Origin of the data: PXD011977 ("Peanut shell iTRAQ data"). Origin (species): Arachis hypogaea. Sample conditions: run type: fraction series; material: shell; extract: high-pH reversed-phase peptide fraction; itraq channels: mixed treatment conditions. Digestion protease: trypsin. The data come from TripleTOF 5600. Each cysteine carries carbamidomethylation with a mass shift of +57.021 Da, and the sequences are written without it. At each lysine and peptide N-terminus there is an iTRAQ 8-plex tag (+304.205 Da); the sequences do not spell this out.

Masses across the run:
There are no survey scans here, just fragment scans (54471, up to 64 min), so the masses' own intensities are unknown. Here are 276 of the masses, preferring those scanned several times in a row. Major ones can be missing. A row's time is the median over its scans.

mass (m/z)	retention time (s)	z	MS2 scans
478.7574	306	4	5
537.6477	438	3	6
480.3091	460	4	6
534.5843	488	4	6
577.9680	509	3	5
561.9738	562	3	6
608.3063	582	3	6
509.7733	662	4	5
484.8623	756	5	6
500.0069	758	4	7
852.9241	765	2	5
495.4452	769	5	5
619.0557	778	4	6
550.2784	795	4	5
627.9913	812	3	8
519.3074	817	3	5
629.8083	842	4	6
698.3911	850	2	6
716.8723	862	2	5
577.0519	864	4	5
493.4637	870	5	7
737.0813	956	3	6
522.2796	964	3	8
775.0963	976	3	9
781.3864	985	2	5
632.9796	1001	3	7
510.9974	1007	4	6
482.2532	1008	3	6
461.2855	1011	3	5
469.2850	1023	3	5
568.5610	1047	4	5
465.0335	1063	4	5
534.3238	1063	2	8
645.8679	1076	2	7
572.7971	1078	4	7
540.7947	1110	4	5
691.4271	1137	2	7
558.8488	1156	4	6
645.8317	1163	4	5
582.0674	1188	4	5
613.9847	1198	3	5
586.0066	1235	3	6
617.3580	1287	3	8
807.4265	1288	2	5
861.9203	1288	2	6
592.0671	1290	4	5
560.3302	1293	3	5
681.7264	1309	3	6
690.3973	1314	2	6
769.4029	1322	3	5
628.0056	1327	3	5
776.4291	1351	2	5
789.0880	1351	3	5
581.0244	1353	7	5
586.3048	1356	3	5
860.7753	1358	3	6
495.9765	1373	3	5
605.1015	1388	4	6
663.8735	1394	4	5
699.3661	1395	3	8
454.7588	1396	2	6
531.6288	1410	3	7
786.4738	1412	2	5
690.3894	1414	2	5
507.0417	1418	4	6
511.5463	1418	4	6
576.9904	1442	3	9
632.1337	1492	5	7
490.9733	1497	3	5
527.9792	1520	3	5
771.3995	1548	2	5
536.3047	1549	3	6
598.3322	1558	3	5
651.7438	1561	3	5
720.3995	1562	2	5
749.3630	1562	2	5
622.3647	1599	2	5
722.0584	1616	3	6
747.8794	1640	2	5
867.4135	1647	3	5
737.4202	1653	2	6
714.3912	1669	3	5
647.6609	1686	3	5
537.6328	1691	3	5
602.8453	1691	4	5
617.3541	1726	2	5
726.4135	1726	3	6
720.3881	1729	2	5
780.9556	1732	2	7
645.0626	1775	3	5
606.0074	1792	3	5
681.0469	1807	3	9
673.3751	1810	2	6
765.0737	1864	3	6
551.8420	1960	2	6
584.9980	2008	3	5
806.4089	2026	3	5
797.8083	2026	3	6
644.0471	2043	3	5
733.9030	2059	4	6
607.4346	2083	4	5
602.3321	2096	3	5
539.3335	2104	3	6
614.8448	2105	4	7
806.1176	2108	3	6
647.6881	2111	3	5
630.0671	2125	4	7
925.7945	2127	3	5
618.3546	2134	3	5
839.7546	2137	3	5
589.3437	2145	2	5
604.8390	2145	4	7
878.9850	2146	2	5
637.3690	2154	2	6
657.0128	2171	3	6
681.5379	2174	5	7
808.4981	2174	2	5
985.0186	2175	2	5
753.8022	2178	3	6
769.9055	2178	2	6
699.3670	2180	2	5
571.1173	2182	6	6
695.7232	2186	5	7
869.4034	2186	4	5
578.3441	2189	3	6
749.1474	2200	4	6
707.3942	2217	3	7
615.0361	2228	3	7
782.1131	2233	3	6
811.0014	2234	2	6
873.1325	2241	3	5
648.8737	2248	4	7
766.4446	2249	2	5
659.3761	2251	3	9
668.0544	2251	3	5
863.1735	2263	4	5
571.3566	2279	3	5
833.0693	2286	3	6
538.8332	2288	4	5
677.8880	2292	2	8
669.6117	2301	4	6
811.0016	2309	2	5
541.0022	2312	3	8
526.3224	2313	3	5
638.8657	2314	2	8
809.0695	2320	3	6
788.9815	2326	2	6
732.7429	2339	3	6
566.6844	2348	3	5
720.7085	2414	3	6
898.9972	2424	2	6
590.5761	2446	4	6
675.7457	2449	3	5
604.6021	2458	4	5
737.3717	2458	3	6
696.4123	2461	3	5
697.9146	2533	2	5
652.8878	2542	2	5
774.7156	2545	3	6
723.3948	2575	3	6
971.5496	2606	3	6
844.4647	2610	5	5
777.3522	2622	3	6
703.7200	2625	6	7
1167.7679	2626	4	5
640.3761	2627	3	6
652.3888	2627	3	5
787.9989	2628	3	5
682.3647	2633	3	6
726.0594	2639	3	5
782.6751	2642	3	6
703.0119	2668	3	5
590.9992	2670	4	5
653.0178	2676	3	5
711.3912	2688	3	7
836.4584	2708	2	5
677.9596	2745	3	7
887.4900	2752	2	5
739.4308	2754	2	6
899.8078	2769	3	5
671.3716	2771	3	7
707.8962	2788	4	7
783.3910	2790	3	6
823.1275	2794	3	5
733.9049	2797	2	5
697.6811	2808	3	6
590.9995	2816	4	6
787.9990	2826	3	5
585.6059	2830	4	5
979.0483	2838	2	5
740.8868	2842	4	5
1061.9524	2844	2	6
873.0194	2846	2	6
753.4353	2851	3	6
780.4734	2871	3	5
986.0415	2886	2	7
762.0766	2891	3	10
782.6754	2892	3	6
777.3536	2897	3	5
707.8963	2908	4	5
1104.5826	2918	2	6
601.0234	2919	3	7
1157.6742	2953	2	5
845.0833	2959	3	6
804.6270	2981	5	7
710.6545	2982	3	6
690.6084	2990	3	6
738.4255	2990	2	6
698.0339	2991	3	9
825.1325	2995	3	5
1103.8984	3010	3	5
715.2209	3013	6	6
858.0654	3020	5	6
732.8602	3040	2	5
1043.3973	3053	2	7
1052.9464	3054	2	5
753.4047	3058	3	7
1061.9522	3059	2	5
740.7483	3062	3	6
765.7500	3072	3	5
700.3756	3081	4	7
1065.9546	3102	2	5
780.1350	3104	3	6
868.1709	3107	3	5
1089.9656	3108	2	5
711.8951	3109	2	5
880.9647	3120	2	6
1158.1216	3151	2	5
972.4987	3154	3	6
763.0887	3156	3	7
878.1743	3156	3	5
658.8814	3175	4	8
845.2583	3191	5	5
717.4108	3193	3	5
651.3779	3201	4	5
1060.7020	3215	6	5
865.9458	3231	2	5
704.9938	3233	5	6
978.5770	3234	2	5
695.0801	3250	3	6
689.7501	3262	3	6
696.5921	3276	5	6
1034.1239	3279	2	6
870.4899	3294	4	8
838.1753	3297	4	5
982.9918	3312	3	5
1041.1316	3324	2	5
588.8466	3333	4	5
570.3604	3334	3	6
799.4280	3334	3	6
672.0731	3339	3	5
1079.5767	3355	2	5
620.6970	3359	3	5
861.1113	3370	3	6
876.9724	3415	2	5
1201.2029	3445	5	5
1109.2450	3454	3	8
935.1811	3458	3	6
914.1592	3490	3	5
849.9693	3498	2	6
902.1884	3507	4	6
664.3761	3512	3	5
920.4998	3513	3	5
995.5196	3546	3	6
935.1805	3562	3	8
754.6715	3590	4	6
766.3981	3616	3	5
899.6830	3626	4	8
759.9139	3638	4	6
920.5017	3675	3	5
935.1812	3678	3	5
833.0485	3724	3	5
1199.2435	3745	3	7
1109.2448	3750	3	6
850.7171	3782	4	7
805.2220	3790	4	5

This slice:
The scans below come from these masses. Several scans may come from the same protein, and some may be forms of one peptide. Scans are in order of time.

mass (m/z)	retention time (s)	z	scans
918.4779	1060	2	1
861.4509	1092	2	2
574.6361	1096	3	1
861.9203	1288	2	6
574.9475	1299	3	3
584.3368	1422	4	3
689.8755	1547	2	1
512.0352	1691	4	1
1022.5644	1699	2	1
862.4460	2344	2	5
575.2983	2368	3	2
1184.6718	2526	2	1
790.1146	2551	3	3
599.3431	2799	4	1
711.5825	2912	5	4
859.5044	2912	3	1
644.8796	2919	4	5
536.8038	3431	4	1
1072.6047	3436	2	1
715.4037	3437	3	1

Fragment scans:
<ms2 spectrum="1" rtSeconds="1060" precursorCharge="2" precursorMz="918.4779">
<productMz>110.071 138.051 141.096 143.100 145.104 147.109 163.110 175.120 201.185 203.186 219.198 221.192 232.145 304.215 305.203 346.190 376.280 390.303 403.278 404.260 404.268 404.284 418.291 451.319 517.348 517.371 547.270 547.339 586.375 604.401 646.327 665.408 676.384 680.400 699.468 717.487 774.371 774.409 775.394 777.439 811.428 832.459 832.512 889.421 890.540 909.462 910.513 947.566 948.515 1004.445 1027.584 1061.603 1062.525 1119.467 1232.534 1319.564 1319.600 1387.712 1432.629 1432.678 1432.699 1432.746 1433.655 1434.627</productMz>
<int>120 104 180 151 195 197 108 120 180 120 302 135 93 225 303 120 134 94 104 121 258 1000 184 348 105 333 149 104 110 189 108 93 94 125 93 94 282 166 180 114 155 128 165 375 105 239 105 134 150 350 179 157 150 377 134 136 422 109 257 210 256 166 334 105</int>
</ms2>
Candidate peptides: {"VLSIDDDQVSGGGGGR": 0.99}
From: NPH3 domain-containing protein (Ahy_A10g050956, A0A445BAZ1)
Fragment matches:
404.28  b1
1319.60  y14
1119.47  y12
889.42  y10
1004.45  y11
517.37  b2
909.46  precursor-18^2
1432.68  y15
604.40  b3
832.51  b5
547.27  y7
346.19  y4
175.12  y1
646.33  y8
717.49  b4
699.47  b4-18
232.15  y2

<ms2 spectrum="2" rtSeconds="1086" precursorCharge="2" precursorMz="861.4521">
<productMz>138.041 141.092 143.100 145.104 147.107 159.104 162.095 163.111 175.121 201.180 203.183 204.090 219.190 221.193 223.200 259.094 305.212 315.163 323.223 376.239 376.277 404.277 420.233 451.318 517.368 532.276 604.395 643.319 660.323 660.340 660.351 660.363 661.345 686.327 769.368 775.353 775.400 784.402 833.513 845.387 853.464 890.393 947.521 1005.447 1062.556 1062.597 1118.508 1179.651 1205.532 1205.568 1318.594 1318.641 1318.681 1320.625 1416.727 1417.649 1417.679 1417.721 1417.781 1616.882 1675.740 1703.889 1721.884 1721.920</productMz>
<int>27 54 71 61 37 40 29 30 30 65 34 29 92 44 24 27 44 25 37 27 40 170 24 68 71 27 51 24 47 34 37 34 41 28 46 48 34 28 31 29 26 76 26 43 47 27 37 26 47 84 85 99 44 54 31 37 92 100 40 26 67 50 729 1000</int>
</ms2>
Candidate peptides: {"VLSIDDDQVSGGGR": 0.99}
From: a variant or close relative of NPH3 domain-containing protein (Ahy_A10g050956, A0A445BAZ1)
Fragment matches:
1721.88  precursor
404.28  b1
1318.64  y13
890.39  y9
517.37  b2
604.40  b3
1205.53  y12
1062.56  b7
305.21  whole tag
1118.51  y11
660.34  y7
1416.73  b11-17
175.12  y1
532.28  y6
947.52  b6
643.32  y7-17

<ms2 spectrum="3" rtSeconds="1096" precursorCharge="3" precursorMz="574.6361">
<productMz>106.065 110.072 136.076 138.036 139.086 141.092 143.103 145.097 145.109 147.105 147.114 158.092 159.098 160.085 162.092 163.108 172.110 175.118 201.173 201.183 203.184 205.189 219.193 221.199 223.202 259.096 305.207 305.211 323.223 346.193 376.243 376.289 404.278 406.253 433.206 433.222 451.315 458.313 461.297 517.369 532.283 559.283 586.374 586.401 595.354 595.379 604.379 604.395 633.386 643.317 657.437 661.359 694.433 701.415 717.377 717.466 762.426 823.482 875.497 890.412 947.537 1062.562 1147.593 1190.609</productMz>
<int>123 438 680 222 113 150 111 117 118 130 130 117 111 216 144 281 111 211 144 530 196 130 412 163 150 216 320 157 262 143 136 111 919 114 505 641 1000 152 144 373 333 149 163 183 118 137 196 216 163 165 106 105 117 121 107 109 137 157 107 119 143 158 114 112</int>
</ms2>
The same neutral mass as scan 2, in a different charge state and at about the same time. Shared peaks include that scan's b1, b2, b3, b6, b7, y1, y6 and y9.
Candidate peptides: {"VLSIDDDQVSGGGR": 0.99}
From: a variant or close relative of NPH3 domain-containing protein (Ahy_A10g050956, A0A445BAZ1)
Fragment matches:
404.28  b1
433.22  y5
517.37  b2
532.28  y6
604.40  b3
175.12  y1
643.32  y7-17
1062.56  b7
305.21  whole tag
947.54  b6
890.41  y9
158.09  y1-17
1190.61  b8
376.29  a1

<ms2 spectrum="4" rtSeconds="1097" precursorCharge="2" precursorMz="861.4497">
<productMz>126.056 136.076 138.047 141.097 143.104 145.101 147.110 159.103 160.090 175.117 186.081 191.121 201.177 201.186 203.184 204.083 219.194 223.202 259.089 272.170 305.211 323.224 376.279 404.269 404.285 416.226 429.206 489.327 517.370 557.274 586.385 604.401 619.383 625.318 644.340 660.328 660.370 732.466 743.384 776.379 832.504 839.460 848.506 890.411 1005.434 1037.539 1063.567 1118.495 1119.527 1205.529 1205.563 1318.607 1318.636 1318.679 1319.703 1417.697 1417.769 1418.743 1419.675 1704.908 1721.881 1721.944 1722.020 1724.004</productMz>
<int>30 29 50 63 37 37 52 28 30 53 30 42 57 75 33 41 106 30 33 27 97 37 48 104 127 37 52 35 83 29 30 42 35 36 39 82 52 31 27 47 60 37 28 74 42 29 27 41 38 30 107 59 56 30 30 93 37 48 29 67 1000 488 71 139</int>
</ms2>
Same neutral mass as scan 3, in a different charge state and at about the same time. Shared peaks include scan 3's b1, b2, b3, y1 and y9.
Candidate peptides: {"VLSIDDDQVSGGGR": 0.90}
From: a variant or close relative of NPH3 domain-containing protein (Ahy_A10g050956, A0A445BAZ1)
Fragment matches:
404.29  b1
517.37  b2
890.41  y9
832.50  b5
1318.64  y13
175.12  y1
376.28  a1
604.40  b3
1005.43  y10
1118.50  y11
1205.53  y12
586.39  b3-18

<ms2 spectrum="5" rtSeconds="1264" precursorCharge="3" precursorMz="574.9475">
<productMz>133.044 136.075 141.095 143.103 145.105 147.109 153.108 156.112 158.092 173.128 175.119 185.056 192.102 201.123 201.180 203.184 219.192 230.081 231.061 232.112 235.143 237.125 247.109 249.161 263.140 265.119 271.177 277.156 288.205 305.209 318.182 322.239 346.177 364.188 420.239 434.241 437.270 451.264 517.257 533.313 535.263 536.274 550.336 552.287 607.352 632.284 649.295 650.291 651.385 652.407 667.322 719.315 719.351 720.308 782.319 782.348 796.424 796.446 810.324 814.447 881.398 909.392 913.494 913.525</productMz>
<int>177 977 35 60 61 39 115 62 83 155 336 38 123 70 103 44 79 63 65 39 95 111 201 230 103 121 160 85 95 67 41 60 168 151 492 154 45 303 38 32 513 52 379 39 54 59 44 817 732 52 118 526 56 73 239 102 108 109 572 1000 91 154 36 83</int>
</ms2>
Candidate peptides: {"DDDCVYTVYIR": 0.99}
From: PLAT domain-containing protein (Ahy_A10g050261, A0A445B8Z9)
Fragment matches:
814.45  y6
136.08  immonium Y
650.29  b3
651.39  y5
810.32  b4
535.26  b2
420.24  b1
550.34  y4
175.12  y1
451.26  y3
249.16  internal YI-28
247.11  internal YT-18
133.04  immonium C(cam)
346.18  internal VYT-18
271.18  y2-17
173.13  internal TV-28
909.39  b5
434.24  y3-17
364.19  internal VYT
265.12  internal YT
237.13  internal YT-28
796.45  y6-18
263.14  internal VY
288.21  y2
235.14  internal VY-28
881.40  a5
277.16  internal YI
913.53  y7
158.09  y1-17
201.12  internal TV
231.06  internal DD
632.28  b3-18
517.26  b2-18
533.31  y4-17

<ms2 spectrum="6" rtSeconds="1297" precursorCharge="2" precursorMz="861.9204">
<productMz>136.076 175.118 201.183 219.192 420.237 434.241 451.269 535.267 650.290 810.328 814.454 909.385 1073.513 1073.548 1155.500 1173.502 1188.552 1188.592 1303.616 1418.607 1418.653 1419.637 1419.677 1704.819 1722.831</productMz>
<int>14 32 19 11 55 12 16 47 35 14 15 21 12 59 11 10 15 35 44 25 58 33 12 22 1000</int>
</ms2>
Same neutral mass as scan 5, in a different charge state. The peaks in common include that scan's b1, b2, b3, b4, b5, y1, y3 and y6.
Candidate peptides: {"DDDCVYTVYIR": 0.99}
From: PLAT domain-containing protein (Ahy_A10g050261, A0A445B8Z9)
Fragment matches:
1722.83  precursor
1073.55  y8
420.24  b1
535.27  b2
1303.62  y10
650.29  b3
1188.59  y9
175.12  y1
909.39  b5
451.27  y3
814.45  y6
136.08  immonium Y
810.33  b4
434.24  y3-17
1155.50  b7-18
1173.50  b7

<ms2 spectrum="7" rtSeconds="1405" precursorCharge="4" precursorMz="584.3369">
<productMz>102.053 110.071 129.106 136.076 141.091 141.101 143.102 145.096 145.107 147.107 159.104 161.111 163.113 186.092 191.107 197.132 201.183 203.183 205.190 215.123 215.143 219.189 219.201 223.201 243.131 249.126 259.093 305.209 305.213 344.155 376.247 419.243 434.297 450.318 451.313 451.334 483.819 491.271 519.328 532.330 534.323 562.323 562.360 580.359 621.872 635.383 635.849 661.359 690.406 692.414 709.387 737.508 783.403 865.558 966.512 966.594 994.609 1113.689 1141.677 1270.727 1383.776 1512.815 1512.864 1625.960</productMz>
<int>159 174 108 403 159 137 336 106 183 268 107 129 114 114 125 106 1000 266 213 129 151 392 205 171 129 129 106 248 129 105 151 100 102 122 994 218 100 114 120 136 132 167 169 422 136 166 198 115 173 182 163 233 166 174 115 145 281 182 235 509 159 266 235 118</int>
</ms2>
Candidate peptides: {"KQEFELELEEK": 0.99}
From: Nuclear matrix constituent protein 1-like protein (Ahy_Scaffold8g108475, A0A444WP11)
Fragment matches:
451.31  y1
1270.73  b5
580.36  y2
994.61  b3
1141.68  b4
1512.86  b7
737.51  b1
692.41  b6^2
1113.69  a4
865.56  b2
562.36  y2-18
305.21  whole tag
1625.96  b8
434.30  y1-17

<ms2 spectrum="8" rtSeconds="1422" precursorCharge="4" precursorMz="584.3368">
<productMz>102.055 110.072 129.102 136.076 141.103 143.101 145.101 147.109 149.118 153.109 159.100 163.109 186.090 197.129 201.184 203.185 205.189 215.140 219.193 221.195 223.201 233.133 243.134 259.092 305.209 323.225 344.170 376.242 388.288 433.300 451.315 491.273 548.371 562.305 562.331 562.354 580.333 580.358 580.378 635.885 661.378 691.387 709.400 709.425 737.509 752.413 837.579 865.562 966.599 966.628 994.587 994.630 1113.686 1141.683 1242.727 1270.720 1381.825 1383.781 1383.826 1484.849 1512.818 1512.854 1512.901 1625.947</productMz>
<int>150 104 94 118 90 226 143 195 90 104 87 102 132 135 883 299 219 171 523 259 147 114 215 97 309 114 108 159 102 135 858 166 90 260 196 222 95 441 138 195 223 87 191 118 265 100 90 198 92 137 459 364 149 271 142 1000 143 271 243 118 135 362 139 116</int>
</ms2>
The same precursor as scan 7 and at about the same time. Recurring here: scan 7's b2, b3, b4, b5, b7, b8, y1 and y2.
Candidate peptides: {"KQEFELELEEK": 0.99}
From: Nuclear matrix constituent protein 1-like protein (Ahy_Scaffold8g108475, A0A444WP11)
Fragment matches:
1270.72  b5
451.32  y1
580.36  y2
994.63  b3
1512.85  b7
305.21  whole tag
1141.68  b4
737.51  b1
1383.83  b6
562.35  y2-18
865.56  b2
562.33  b4-18^2
709.40  y3
102.06  immonium E
1113.69  a4
1242.73  a5
966.63  a3
1484.85  a7
1625.95  b8
837.58  a2
691.39  y3-18

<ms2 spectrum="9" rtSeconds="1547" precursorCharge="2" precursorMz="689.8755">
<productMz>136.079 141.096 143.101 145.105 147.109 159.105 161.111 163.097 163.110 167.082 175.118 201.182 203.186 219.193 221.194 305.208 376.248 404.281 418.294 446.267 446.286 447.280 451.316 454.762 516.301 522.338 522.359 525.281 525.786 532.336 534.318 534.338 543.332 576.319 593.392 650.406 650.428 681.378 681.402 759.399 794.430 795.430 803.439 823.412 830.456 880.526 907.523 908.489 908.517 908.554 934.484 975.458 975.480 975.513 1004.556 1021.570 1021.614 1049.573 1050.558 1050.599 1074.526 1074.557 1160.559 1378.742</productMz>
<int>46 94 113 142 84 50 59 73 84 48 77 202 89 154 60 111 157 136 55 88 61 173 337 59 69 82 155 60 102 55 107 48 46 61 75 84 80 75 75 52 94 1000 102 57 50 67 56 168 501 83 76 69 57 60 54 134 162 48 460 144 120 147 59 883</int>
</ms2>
Candidate peptides: {"VGDLEDAISR": 0.90}
From: AAA+ ATPase domain-containing protein (Ahy_A09g044176, A0A445BJM4)
Fragment matches:
1378.74  precursor
404.28  b1
803.44  y7
446.27  y4
175.12  y1
681.38  precursor-17^2
576.32  b3
975.48  y9

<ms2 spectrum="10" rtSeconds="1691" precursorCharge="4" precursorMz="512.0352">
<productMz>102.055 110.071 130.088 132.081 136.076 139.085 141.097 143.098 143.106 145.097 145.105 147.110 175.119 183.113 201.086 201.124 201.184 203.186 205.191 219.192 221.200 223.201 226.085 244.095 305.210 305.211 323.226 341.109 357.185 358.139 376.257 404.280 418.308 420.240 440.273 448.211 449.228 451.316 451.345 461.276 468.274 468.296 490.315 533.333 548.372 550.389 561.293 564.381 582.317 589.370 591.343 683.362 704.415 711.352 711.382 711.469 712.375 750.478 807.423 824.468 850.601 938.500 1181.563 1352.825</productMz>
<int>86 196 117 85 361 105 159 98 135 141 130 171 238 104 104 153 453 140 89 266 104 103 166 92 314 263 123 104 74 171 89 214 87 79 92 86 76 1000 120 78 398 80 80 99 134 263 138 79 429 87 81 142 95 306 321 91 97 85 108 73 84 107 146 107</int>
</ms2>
Candidate peptides: {"YNELNQDLAEVK via the M+1 peak": 0.98}
From: Nuclear matrix constituent protein 1-like protein (Ahy_Scaffold8g108475, A0A444WP11)
Fragment matches:
451.32  y1
582.32  b2
468.27  b1
136.08  immonium Y
711.35  b3
305.21  whole tag
550.39  y2
1181.56  b7
683.36  a3
807.42  b4-17
938.50  b5
440.27  a1
102.06  immonium E
750.48  y4

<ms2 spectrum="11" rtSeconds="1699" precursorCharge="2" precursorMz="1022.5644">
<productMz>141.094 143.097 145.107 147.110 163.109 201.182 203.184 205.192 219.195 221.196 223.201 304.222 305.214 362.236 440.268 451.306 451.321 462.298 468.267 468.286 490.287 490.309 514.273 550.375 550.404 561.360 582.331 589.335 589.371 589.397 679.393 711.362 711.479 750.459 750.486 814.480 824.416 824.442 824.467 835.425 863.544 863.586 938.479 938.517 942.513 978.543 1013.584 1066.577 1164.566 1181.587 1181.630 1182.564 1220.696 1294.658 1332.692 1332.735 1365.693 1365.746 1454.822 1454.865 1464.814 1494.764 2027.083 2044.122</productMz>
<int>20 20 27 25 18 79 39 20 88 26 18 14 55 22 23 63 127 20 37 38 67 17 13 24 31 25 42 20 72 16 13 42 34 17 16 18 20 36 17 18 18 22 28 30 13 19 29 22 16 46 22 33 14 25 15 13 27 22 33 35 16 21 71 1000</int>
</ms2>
Candidate peptides: {"YNELNQDLAEVK": 0.99}
From: Nuclear matrix constituent protein 1-like protein (Ahy_Scaffold8g108475, A0A444WP11)
Fragment matches:
2044.12  precursor
451.32  y1
305.21  whole tag
1181.59  b7
711.36  b3
468.27  b1
824.44  b4
938.48  b5
1365.69  b9
1294.66  b8
1494.76  b10
863.54  y5
750.46  y4
1164.57  b7-17
1220.70  y8

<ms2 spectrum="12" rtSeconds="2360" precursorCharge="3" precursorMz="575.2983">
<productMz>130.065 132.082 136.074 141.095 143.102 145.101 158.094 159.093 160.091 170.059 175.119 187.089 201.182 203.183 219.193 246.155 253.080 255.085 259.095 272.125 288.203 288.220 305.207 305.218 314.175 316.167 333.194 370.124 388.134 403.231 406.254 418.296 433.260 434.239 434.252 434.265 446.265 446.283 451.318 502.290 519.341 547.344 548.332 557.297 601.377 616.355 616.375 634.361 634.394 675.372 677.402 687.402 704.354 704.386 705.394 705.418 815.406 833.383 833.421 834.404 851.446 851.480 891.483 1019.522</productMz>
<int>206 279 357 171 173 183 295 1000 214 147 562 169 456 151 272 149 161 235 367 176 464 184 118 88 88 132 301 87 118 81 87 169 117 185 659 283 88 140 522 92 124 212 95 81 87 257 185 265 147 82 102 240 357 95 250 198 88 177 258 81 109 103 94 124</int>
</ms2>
Candidate peptides: {"ELSAWEEELSAR": 0.99}
From: Nuclear matrix constituent protein 1-like protein (Ahy_Scaffold8g108475, A0A444WP11)
Fragment matches:
159.09  immonium W
434.25  b1
175.12  y1
704.35  y6
333.19  y3
158.09  y1-17
634.36  b3
616.36  b3-18
687.40  b4-18
547.34  b2
705.42  b4
246.16  y2
316.17  y3-17
519.34  a2
388.13  internal EEE
891.48  b5
446.27  y4
370.12  internal EEE-18
406.25  a1
557.30  y5-18

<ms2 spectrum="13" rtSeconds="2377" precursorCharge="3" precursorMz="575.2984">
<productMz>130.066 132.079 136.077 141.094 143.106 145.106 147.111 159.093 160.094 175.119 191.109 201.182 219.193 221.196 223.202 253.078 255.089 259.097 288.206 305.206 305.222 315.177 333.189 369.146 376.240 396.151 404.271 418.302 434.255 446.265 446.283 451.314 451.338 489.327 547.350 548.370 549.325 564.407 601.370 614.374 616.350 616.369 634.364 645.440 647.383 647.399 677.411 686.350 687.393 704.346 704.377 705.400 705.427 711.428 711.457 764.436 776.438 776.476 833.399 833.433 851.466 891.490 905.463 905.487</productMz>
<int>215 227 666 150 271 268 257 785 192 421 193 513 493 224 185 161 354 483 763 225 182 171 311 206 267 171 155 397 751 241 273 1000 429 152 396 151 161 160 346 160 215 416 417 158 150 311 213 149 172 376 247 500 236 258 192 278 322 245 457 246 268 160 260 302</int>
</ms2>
Same precursor as scan 12 and at about the same time. The peaks in common include that scan's b1, b3, b5, y1, y3, y4 and y6.
Candidate peptides: {"ELSAWEEELSAR": 0.99}
From: Nuclear matrix constituent protein 1-like protein (Ahy_Scaffold8g108475, A0A444WP11)
Fragment matches:
159.09  immonium W
434.26  b1
705.40  b4
833.40  y7
175.12  y1
634.36  b3
616.37  b3-18
704.35  y6
333.19  y3
446.27  y4
677.41  a4
687.39  b4-18
315.18  y3-18
891.49  b5
686.35  y6-18

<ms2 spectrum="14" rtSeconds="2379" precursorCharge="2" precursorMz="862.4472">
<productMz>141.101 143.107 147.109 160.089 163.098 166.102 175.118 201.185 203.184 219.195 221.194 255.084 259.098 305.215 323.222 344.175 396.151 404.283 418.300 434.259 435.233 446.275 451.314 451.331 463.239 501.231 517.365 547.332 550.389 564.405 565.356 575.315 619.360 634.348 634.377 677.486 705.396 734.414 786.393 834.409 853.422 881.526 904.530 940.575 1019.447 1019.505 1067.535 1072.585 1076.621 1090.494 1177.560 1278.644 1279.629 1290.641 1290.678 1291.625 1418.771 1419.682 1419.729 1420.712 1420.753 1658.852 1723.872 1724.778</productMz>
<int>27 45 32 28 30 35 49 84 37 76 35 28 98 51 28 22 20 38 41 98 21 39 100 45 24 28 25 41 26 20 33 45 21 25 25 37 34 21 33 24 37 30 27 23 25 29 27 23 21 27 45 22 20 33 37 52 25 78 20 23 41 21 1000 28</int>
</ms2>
The same neutral mass as scan 13, at another charge and at about the same time. The peaks in common include that scan's b1, b3, y1 and y4.
Candidate peptides: {"ELSAWEEELSAR": 0.99}
From: Nuclear matrix constituent protein 1-like protein (Ahy_Scaffold8g108475, A0A444WP11)
Fragment matches:
434.26  b1
305.22  whole tag
175.12  y1
575.32  y5
1177.56  y10
547.33  b2
446.28  y4
1290.64  y11
1019.51  y8
501.23  y8-18^2
634.38  b3
1278.64  b8
344.18  y6-17^2

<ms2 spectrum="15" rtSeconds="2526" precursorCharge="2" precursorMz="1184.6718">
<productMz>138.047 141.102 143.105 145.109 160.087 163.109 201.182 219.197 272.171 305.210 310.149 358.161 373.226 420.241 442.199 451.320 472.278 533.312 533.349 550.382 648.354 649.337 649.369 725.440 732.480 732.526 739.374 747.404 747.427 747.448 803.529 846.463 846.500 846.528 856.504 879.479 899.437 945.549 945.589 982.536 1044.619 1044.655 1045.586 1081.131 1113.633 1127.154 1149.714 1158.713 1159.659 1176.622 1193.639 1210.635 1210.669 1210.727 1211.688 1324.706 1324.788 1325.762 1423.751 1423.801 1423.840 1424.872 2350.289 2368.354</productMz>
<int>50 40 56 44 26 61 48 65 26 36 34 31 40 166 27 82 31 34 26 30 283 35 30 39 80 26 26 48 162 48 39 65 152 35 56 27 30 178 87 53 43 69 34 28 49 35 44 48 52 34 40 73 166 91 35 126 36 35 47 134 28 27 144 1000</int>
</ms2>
Candidate peptides: {"DLDVVVVNPGTVMGPVISPR": 0.90}
From: NAD-dependent epimerase/dehydratase domain-containing protein (Ahy_A07g032501, A0A445C727)
Fragment matches:
648.35  b3
945.55  b6
420.24  b1
1210.67  y12
747.43  b4
846.50  b5
1324.71  y13
1423.75  y14
1044.62  b7
1193.64  y12-17
725.44  y7
272.17  y2

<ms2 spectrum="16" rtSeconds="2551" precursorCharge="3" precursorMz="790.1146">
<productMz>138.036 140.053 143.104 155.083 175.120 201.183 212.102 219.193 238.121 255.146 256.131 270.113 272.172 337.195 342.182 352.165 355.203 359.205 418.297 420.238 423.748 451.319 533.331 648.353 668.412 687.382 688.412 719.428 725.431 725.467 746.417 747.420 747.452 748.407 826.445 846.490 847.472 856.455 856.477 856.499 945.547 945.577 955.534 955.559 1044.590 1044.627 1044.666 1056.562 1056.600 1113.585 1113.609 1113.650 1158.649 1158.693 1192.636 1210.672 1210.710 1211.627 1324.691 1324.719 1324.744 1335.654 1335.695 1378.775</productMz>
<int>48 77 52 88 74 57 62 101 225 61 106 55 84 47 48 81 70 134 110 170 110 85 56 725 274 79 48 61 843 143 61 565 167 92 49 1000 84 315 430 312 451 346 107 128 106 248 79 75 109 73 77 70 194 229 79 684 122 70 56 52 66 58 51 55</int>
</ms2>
The same neutral mass as scan 15, in a different charge state and at about the same time. The peaks in common include that scan's b4, b5, b6, b7, y2, y7, y12 and y13.
Candidate peptides: {"DLDVVVVNPGTVMGPVISPR": 0.99}
From: NAD-dependent epimerase/dehydratase domain-containing protein (Ahy_A07g032501, A0A445C727)
Fragment matches:
846.49  b5
725.43  y7
648.35  b3
1210.67  y12
747.42  b4
945.55  b6
856.48  y8
668.41  y6
1044.63  b7
238.12  internal PGT-18
1158.65  b8
420.24  b1
359.21  y3
1056.60  y10
955.53  y9
256.13  internal PGT
155.08  internal PG
272.17  y2
1192.64  y12-18
1113.61  y11
175.12  y1
212.10  internal NP
255.15  y2-17
719.43  a4
533.33  b2
1324.69  y13
342.18  y3-17

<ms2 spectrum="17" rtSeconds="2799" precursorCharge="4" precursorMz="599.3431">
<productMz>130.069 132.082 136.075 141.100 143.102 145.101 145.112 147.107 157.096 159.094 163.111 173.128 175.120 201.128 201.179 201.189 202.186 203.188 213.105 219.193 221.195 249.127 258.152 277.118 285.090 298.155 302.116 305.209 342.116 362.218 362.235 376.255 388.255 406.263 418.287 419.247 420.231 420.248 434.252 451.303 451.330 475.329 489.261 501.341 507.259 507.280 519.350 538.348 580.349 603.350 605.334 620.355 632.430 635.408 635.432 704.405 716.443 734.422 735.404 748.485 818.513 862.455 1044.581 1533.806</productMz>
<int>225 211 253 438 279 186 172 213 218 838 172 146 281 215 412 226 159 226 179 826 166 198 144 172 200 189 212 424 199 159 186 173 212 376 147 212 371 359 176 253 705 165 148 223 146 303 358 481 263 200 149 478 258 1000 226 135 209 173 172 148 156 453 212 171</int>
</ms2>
Candidate peptides: {"N(deam)SLNQISLWDGIIPSK": 0.90}
From: Signal peptidase complex subunit 3 (Ahy_A06g027416, A0A445CNK8)
Fragment matches:
635.41  y3
159.09  immonium W
538.35  y2
620.36  b3
862.46  b5
507.28  b2
1533.81  b11
489.26  b2-18
748.49  y4

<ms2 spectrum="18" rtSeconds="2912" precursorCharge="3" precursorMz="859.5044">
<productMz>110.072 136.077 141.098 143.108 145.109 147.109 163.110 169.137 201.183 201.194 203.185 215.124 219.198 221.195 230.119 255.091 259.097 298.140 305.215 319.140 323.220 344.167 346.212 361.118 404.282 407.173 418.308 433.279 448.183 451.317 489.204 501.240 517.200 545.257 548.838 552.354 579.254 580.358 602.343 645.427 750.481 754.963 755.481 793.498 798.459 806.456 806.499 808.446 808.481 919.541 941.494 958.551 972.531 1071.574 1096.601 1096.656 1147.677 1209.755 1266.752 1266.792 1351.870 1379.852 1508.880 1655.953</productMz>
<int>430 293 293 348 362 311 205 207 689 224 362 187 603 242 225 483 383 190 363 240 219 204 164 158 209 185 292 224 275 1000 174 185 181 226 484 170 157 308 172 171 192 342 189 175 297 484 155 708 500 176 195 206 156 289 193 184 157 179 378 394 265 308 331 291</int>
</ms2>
Candidate peptides: {"KLMDLGLEFIPMEK": 0.99}
From: NAD-dependent epimerase/dehydratase domain-containing protein (Ahy_A07g032501, A0A445C727)
Fragment matches:
451.32  y1
808.45  y4
548.84  b4^2
1266.75  b6
754.96  b8^2
1508.88  b8
580.36  y2
1379.85  b7
1655.95  b9
1096.66  b4
1209.76  b5

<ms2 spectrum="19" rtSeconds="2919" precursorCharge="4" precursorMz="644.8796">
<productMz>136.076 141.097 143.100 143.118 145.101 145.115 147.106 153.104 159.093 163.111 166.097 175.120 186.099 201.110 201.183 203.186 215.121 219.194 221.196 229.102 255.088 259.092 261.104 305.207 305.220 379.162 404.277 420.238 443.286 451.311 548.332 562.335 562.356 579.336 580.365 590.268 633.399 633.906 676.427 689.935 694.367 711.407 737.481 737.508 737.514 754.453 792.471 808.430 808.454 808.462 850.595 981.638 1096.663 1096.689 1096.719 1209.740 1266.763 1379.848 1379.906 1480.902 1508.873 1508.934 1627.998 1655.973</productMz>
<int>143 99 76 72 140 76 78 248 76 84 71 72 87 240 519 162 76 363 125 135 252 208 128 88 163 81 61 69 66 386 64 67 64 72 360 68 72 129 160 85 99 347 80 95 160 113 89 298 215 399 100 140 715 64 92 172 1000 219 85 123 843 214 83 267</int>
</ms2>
Same neutral mass as scan 18, in a different charge state and at about the same time. Recurring here: scan 18's b5, b6, b7, b8, b9, y1, y2 and y4.
Candidate peptides: {"KLMDLGLEFIPMEK": 0.99}
From: NAD-dependent epimerase/dehydratase domain-containing protein (Ahy_A07g032501, A0A445C727)
Fragment matches:
1266.76  b6
1508.87  b8
1096.66  b4
451.31  y1
580.37  y2
711.41  y3
1655.97  b9
1379.85  b7
808.45  y4
1209.74  b5
737.51  b1
981.64  b3
229.10  internal PM
1480.90  a8
850.60  b2
694.37  y3-17
562.36  y2-18

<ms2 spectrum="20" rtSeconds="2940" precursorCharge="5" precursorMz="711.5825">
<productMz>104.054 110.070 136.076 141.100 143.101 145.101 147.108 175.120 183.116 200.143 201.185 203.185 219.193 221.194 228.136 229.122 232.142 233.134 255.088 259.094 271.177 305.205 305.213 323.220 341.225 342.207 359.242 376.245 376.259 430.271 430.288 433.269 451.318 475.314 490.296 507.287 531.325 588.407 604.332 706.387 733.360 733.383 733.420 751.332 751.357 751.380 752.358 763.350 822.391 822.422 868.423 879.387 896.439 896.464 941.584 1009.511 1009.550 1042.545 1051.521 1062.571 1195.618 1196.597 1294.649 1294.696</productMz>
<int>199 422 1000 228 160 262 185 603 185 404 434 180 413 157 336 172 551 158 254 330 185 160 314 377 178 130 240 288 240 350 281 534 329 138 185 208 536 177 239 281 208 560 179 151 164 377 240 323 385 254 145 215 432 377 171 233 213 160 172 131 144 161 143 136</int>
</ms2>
Candidate peptides: no peptide assigned

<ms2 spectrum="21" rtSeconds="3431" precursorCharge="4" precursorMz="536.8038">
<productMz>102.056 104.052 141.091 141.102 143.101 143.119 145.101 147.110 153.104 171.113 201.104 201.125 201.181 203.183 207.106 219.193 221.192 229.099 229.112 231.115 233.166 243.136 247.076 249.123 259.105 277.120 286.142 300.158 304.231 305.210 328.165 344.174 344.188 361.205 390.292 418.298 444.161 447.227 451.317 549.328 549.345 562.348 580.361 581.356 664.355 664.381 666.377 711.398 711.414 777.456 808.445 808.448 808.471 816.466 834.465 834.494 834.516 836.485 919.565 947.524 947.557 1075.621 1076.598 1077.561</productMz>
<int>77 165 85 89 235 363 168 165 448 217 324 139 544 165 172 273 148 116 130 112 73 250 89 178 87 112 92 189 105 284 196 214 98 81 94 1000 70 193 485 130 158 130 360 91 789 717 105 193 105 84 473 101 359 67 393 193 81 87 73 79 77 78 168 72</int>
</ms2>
Relative to scan 19, the neutral mass is about 432.30 Da lighter. Shared peaks include scan 19's y1, y2, y3 and y4. Moved by the same mass: scan 19's b2 to 418.30 (b1 here), b3 to 549.35 (b2 here), b4 to 664.36 (b3 here), b6 to 834.47 (b5 here), b7 to 947.56 (b6 here).
Candidate peptides: {"LMDLGLEFIPMEK": 0.99}
From: NAD-dependent epimerase/dehydratase domain-containing protein (Ahy_A07g032501, A0A445C727)
Fragment matches:
418.30  b1
664.36  b3
451.32  y1
834.47  b5
580.36  y2
447.23  internal GLEF
711.40  y3
300.16  internal GLE
1076.60  b7
104.05  immonium M
549.35  b2
562.35  y2-18
808.45  y4
286.14  internal DLG
777.46  b4
102.06  immonium E
947.56  b6
919.57  a6
816.47  b5-18

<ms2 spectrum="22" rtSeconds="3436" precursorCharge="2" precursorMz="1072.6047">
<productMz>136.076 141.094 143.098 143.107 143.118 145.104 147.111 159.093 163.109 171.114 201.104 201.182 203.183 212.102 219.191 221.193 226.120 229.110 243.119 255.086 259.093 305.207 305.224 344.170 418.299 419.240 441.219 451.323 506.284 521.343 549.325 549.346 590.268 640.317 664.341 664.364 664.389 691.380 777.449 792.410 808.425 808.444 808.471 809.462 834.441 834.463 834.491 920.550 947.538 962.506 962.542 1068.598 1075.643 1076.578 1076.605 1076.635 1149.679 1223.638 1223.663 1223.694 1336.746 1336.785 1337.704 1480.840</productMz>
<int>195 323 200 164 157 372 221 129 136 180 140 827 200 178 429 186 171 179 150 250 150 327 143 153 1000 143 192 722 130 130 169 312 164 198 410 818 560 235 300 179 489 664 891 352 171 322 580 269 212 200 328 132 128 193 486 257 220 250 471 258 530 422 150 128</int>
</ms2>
Same neutral mass as scan 21, at another charge and at about the same time. Recurring here: that scan's b2, b3, b4, b5, b6, b7, y1 and y4.
Candidate peptides: {"LMDLGLEFIPMEK": 0.99}
From: NAD-dependent epimerase/dehydratase domain-containing protein (Ahy_A07g032501, A0A445C727)
Fragment matches:
418.30  b1
664.36  b3
451.32  y1
808.44  y4
1336.75  b9
1076.61  b7
1223.66  b8
834.46  b5
549.35  b2
777.45  b4
947.54  b6
1068.60  y6
521.34  a2
1480.84  y10

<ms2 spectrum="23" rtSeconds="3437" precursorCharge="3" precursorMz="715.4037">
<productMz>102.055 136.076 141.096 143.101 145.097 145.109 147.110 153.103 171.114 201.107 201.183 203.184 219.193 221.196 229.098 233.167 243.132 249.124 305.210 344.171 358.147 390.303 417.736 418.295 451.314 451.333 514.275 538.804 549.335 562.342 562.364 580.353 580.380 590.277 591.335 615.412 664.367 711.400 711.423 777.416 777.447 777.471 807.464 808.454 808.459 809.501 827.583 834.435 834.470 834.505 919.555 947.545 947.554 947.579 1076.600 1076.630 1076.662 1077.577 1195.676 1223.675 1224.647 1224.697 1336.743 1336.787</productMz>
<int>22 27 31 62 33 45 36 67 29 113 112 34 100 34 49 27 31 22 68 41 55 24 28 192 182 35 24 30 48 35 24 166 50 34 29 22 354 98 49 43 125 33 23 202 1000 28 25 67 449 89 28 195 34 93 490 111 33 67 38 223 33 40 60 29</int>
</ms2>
The same neutral mass as scan 21, at another charge and at about the same time. Shared peaks include scan 21's b4, b5, b6, b7, y1, y2, y3 and y4.
Candidate peptides: {"LMDLGLEFIPMEK": 0.99}
From: NAD-dependent epimerase/dehydratase domain-containing protein (Ahy_A07g032501, A0A445C727)
Fragment matches:
1076.60  b7
834.47  b5
664.37  b3
1223.68  b8
808.45  y4
418.30  b1
451.31  y1
580.35  y2
777.45  b4
201.11  internal PM-28
711.40  y3
305.21  whole tag
1336.74  b9
229.10  internal PM
549.34  b2
1195.68  a8
562.34  y2-18
947.55  b6
243.13  internal LE
171.11  internal LG
919.56  a6
390.30  a1
102.06  immonium E

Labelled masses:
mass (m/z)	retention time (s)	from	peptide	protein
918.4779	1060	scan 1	VLSIDDDQVSGGGGGR	NPH3 domain-containing protein (A0A445BAZ1)
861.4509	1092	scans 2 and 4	VLSIDDDQVSGGGR	a variant or close relative of NPH3 domain-containing protein (A0A445BAZ1)
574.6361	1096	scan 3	VLSIDDDQVSGGGR	a variant or close relative of NPH3 domain-containing protein (A0A445BAZ1)
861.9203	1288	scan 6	DDDCVYTVYIR	PLAT domain-containing protein (A0A445B8Z9)
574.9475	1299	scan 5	DDDCVYTVYIR	PLAT domain-containing protein (A0A445B8Z9)
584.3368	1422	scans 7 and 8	KQEFELELEEK	Nuclear matrix constituent protein 1-like protein (A0A444WP11)
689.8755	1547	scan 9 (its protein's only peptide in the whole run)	VGDLEDAISR	AAA+ ATPase domain-containing protein (A0A445BJM4) (rests on one peptide)
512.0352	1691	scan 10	YNELNQDLAEVK via the M+1 peak	Nuclear matrix constituent protein 1-like protein (A0A444WP11)
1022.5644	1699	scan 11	YNELNQDLAEVK	Nuclear matrix constituent protein 1-like protein (A0A444WP11)
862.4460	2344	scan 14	ELSAWEEELSAR	Nuclear matrix constituent protein 1-like protein (A0A444WP11)
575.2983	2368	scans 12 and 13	ELSAWEEELSAR	Nuclear matrix constituent protein 1-like protein (A0A444WP11)
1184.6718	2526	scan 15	DLDVVVVNPGTVMGPVISPR	NAD-dependent epimerase/dehydratase domain-containing protein (A0A445C727)
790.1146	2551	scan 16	DLDVVVVNPGTVMGPVISPR	NAD-dependent epimerase/dehydratase domain-containing protein (A0A445C727)
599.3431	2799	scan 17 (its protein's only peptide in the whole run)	N(deam)SLNQISLWDGIIPSK	Signal peptidase complex subunit 3 (A0A445CNK8) (rests on one peptide)
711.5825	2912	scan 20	unknown	-
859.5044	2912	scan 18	KLMDLGLEFIPMEK	NAD-dependent epimerase/dehydratase domain-containing protein (A0A445C727)
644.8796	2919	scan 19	KLMDLGLEFIPMEK	NAD-dependent epimerase/dehydratase domain-containing protein (A0A445C727)
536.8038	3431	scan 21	LMDLGLEFIPMEK	NAD-dependent epimerase/dehydratase domain-containing protein (A0A445C727)
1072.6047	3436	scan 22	LMDLGLEFIPMEK	NAD-dependent epimerase/dehydratase domain-containing protein (A0A445C727)
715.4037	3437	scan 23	LMDLGLEFIPMEK	NAD-dependent epimerase/dehydratase domain-containing protein (A0A445C727)

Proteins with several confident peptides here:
- Scans 1, 2, 3 and 4: 2 peptides of NPH3 domain-containing protein (Ahy_A10g050956, A0A445BAZ1) or of its close relatives.
- Scans 7, 8, 10, 11, 12, 13 and 14: 3 peptides of Nuclear matrix constituent protein 1-like protein (Ahy_Scaffold8g108475, A0A444WP11). These scans cover residues 88-99, 326-337 and 357-367 of its 1192 residues.
- Scans 15, 16, 18, 19, 21, 22 and 23: 3 peptides of NAD-dependent epimerase/dehydratase domain-containing protein (Ahy_A07g032501, A0A445C727). These scans cover residues 163-182 and 276-289 of its 305 residues.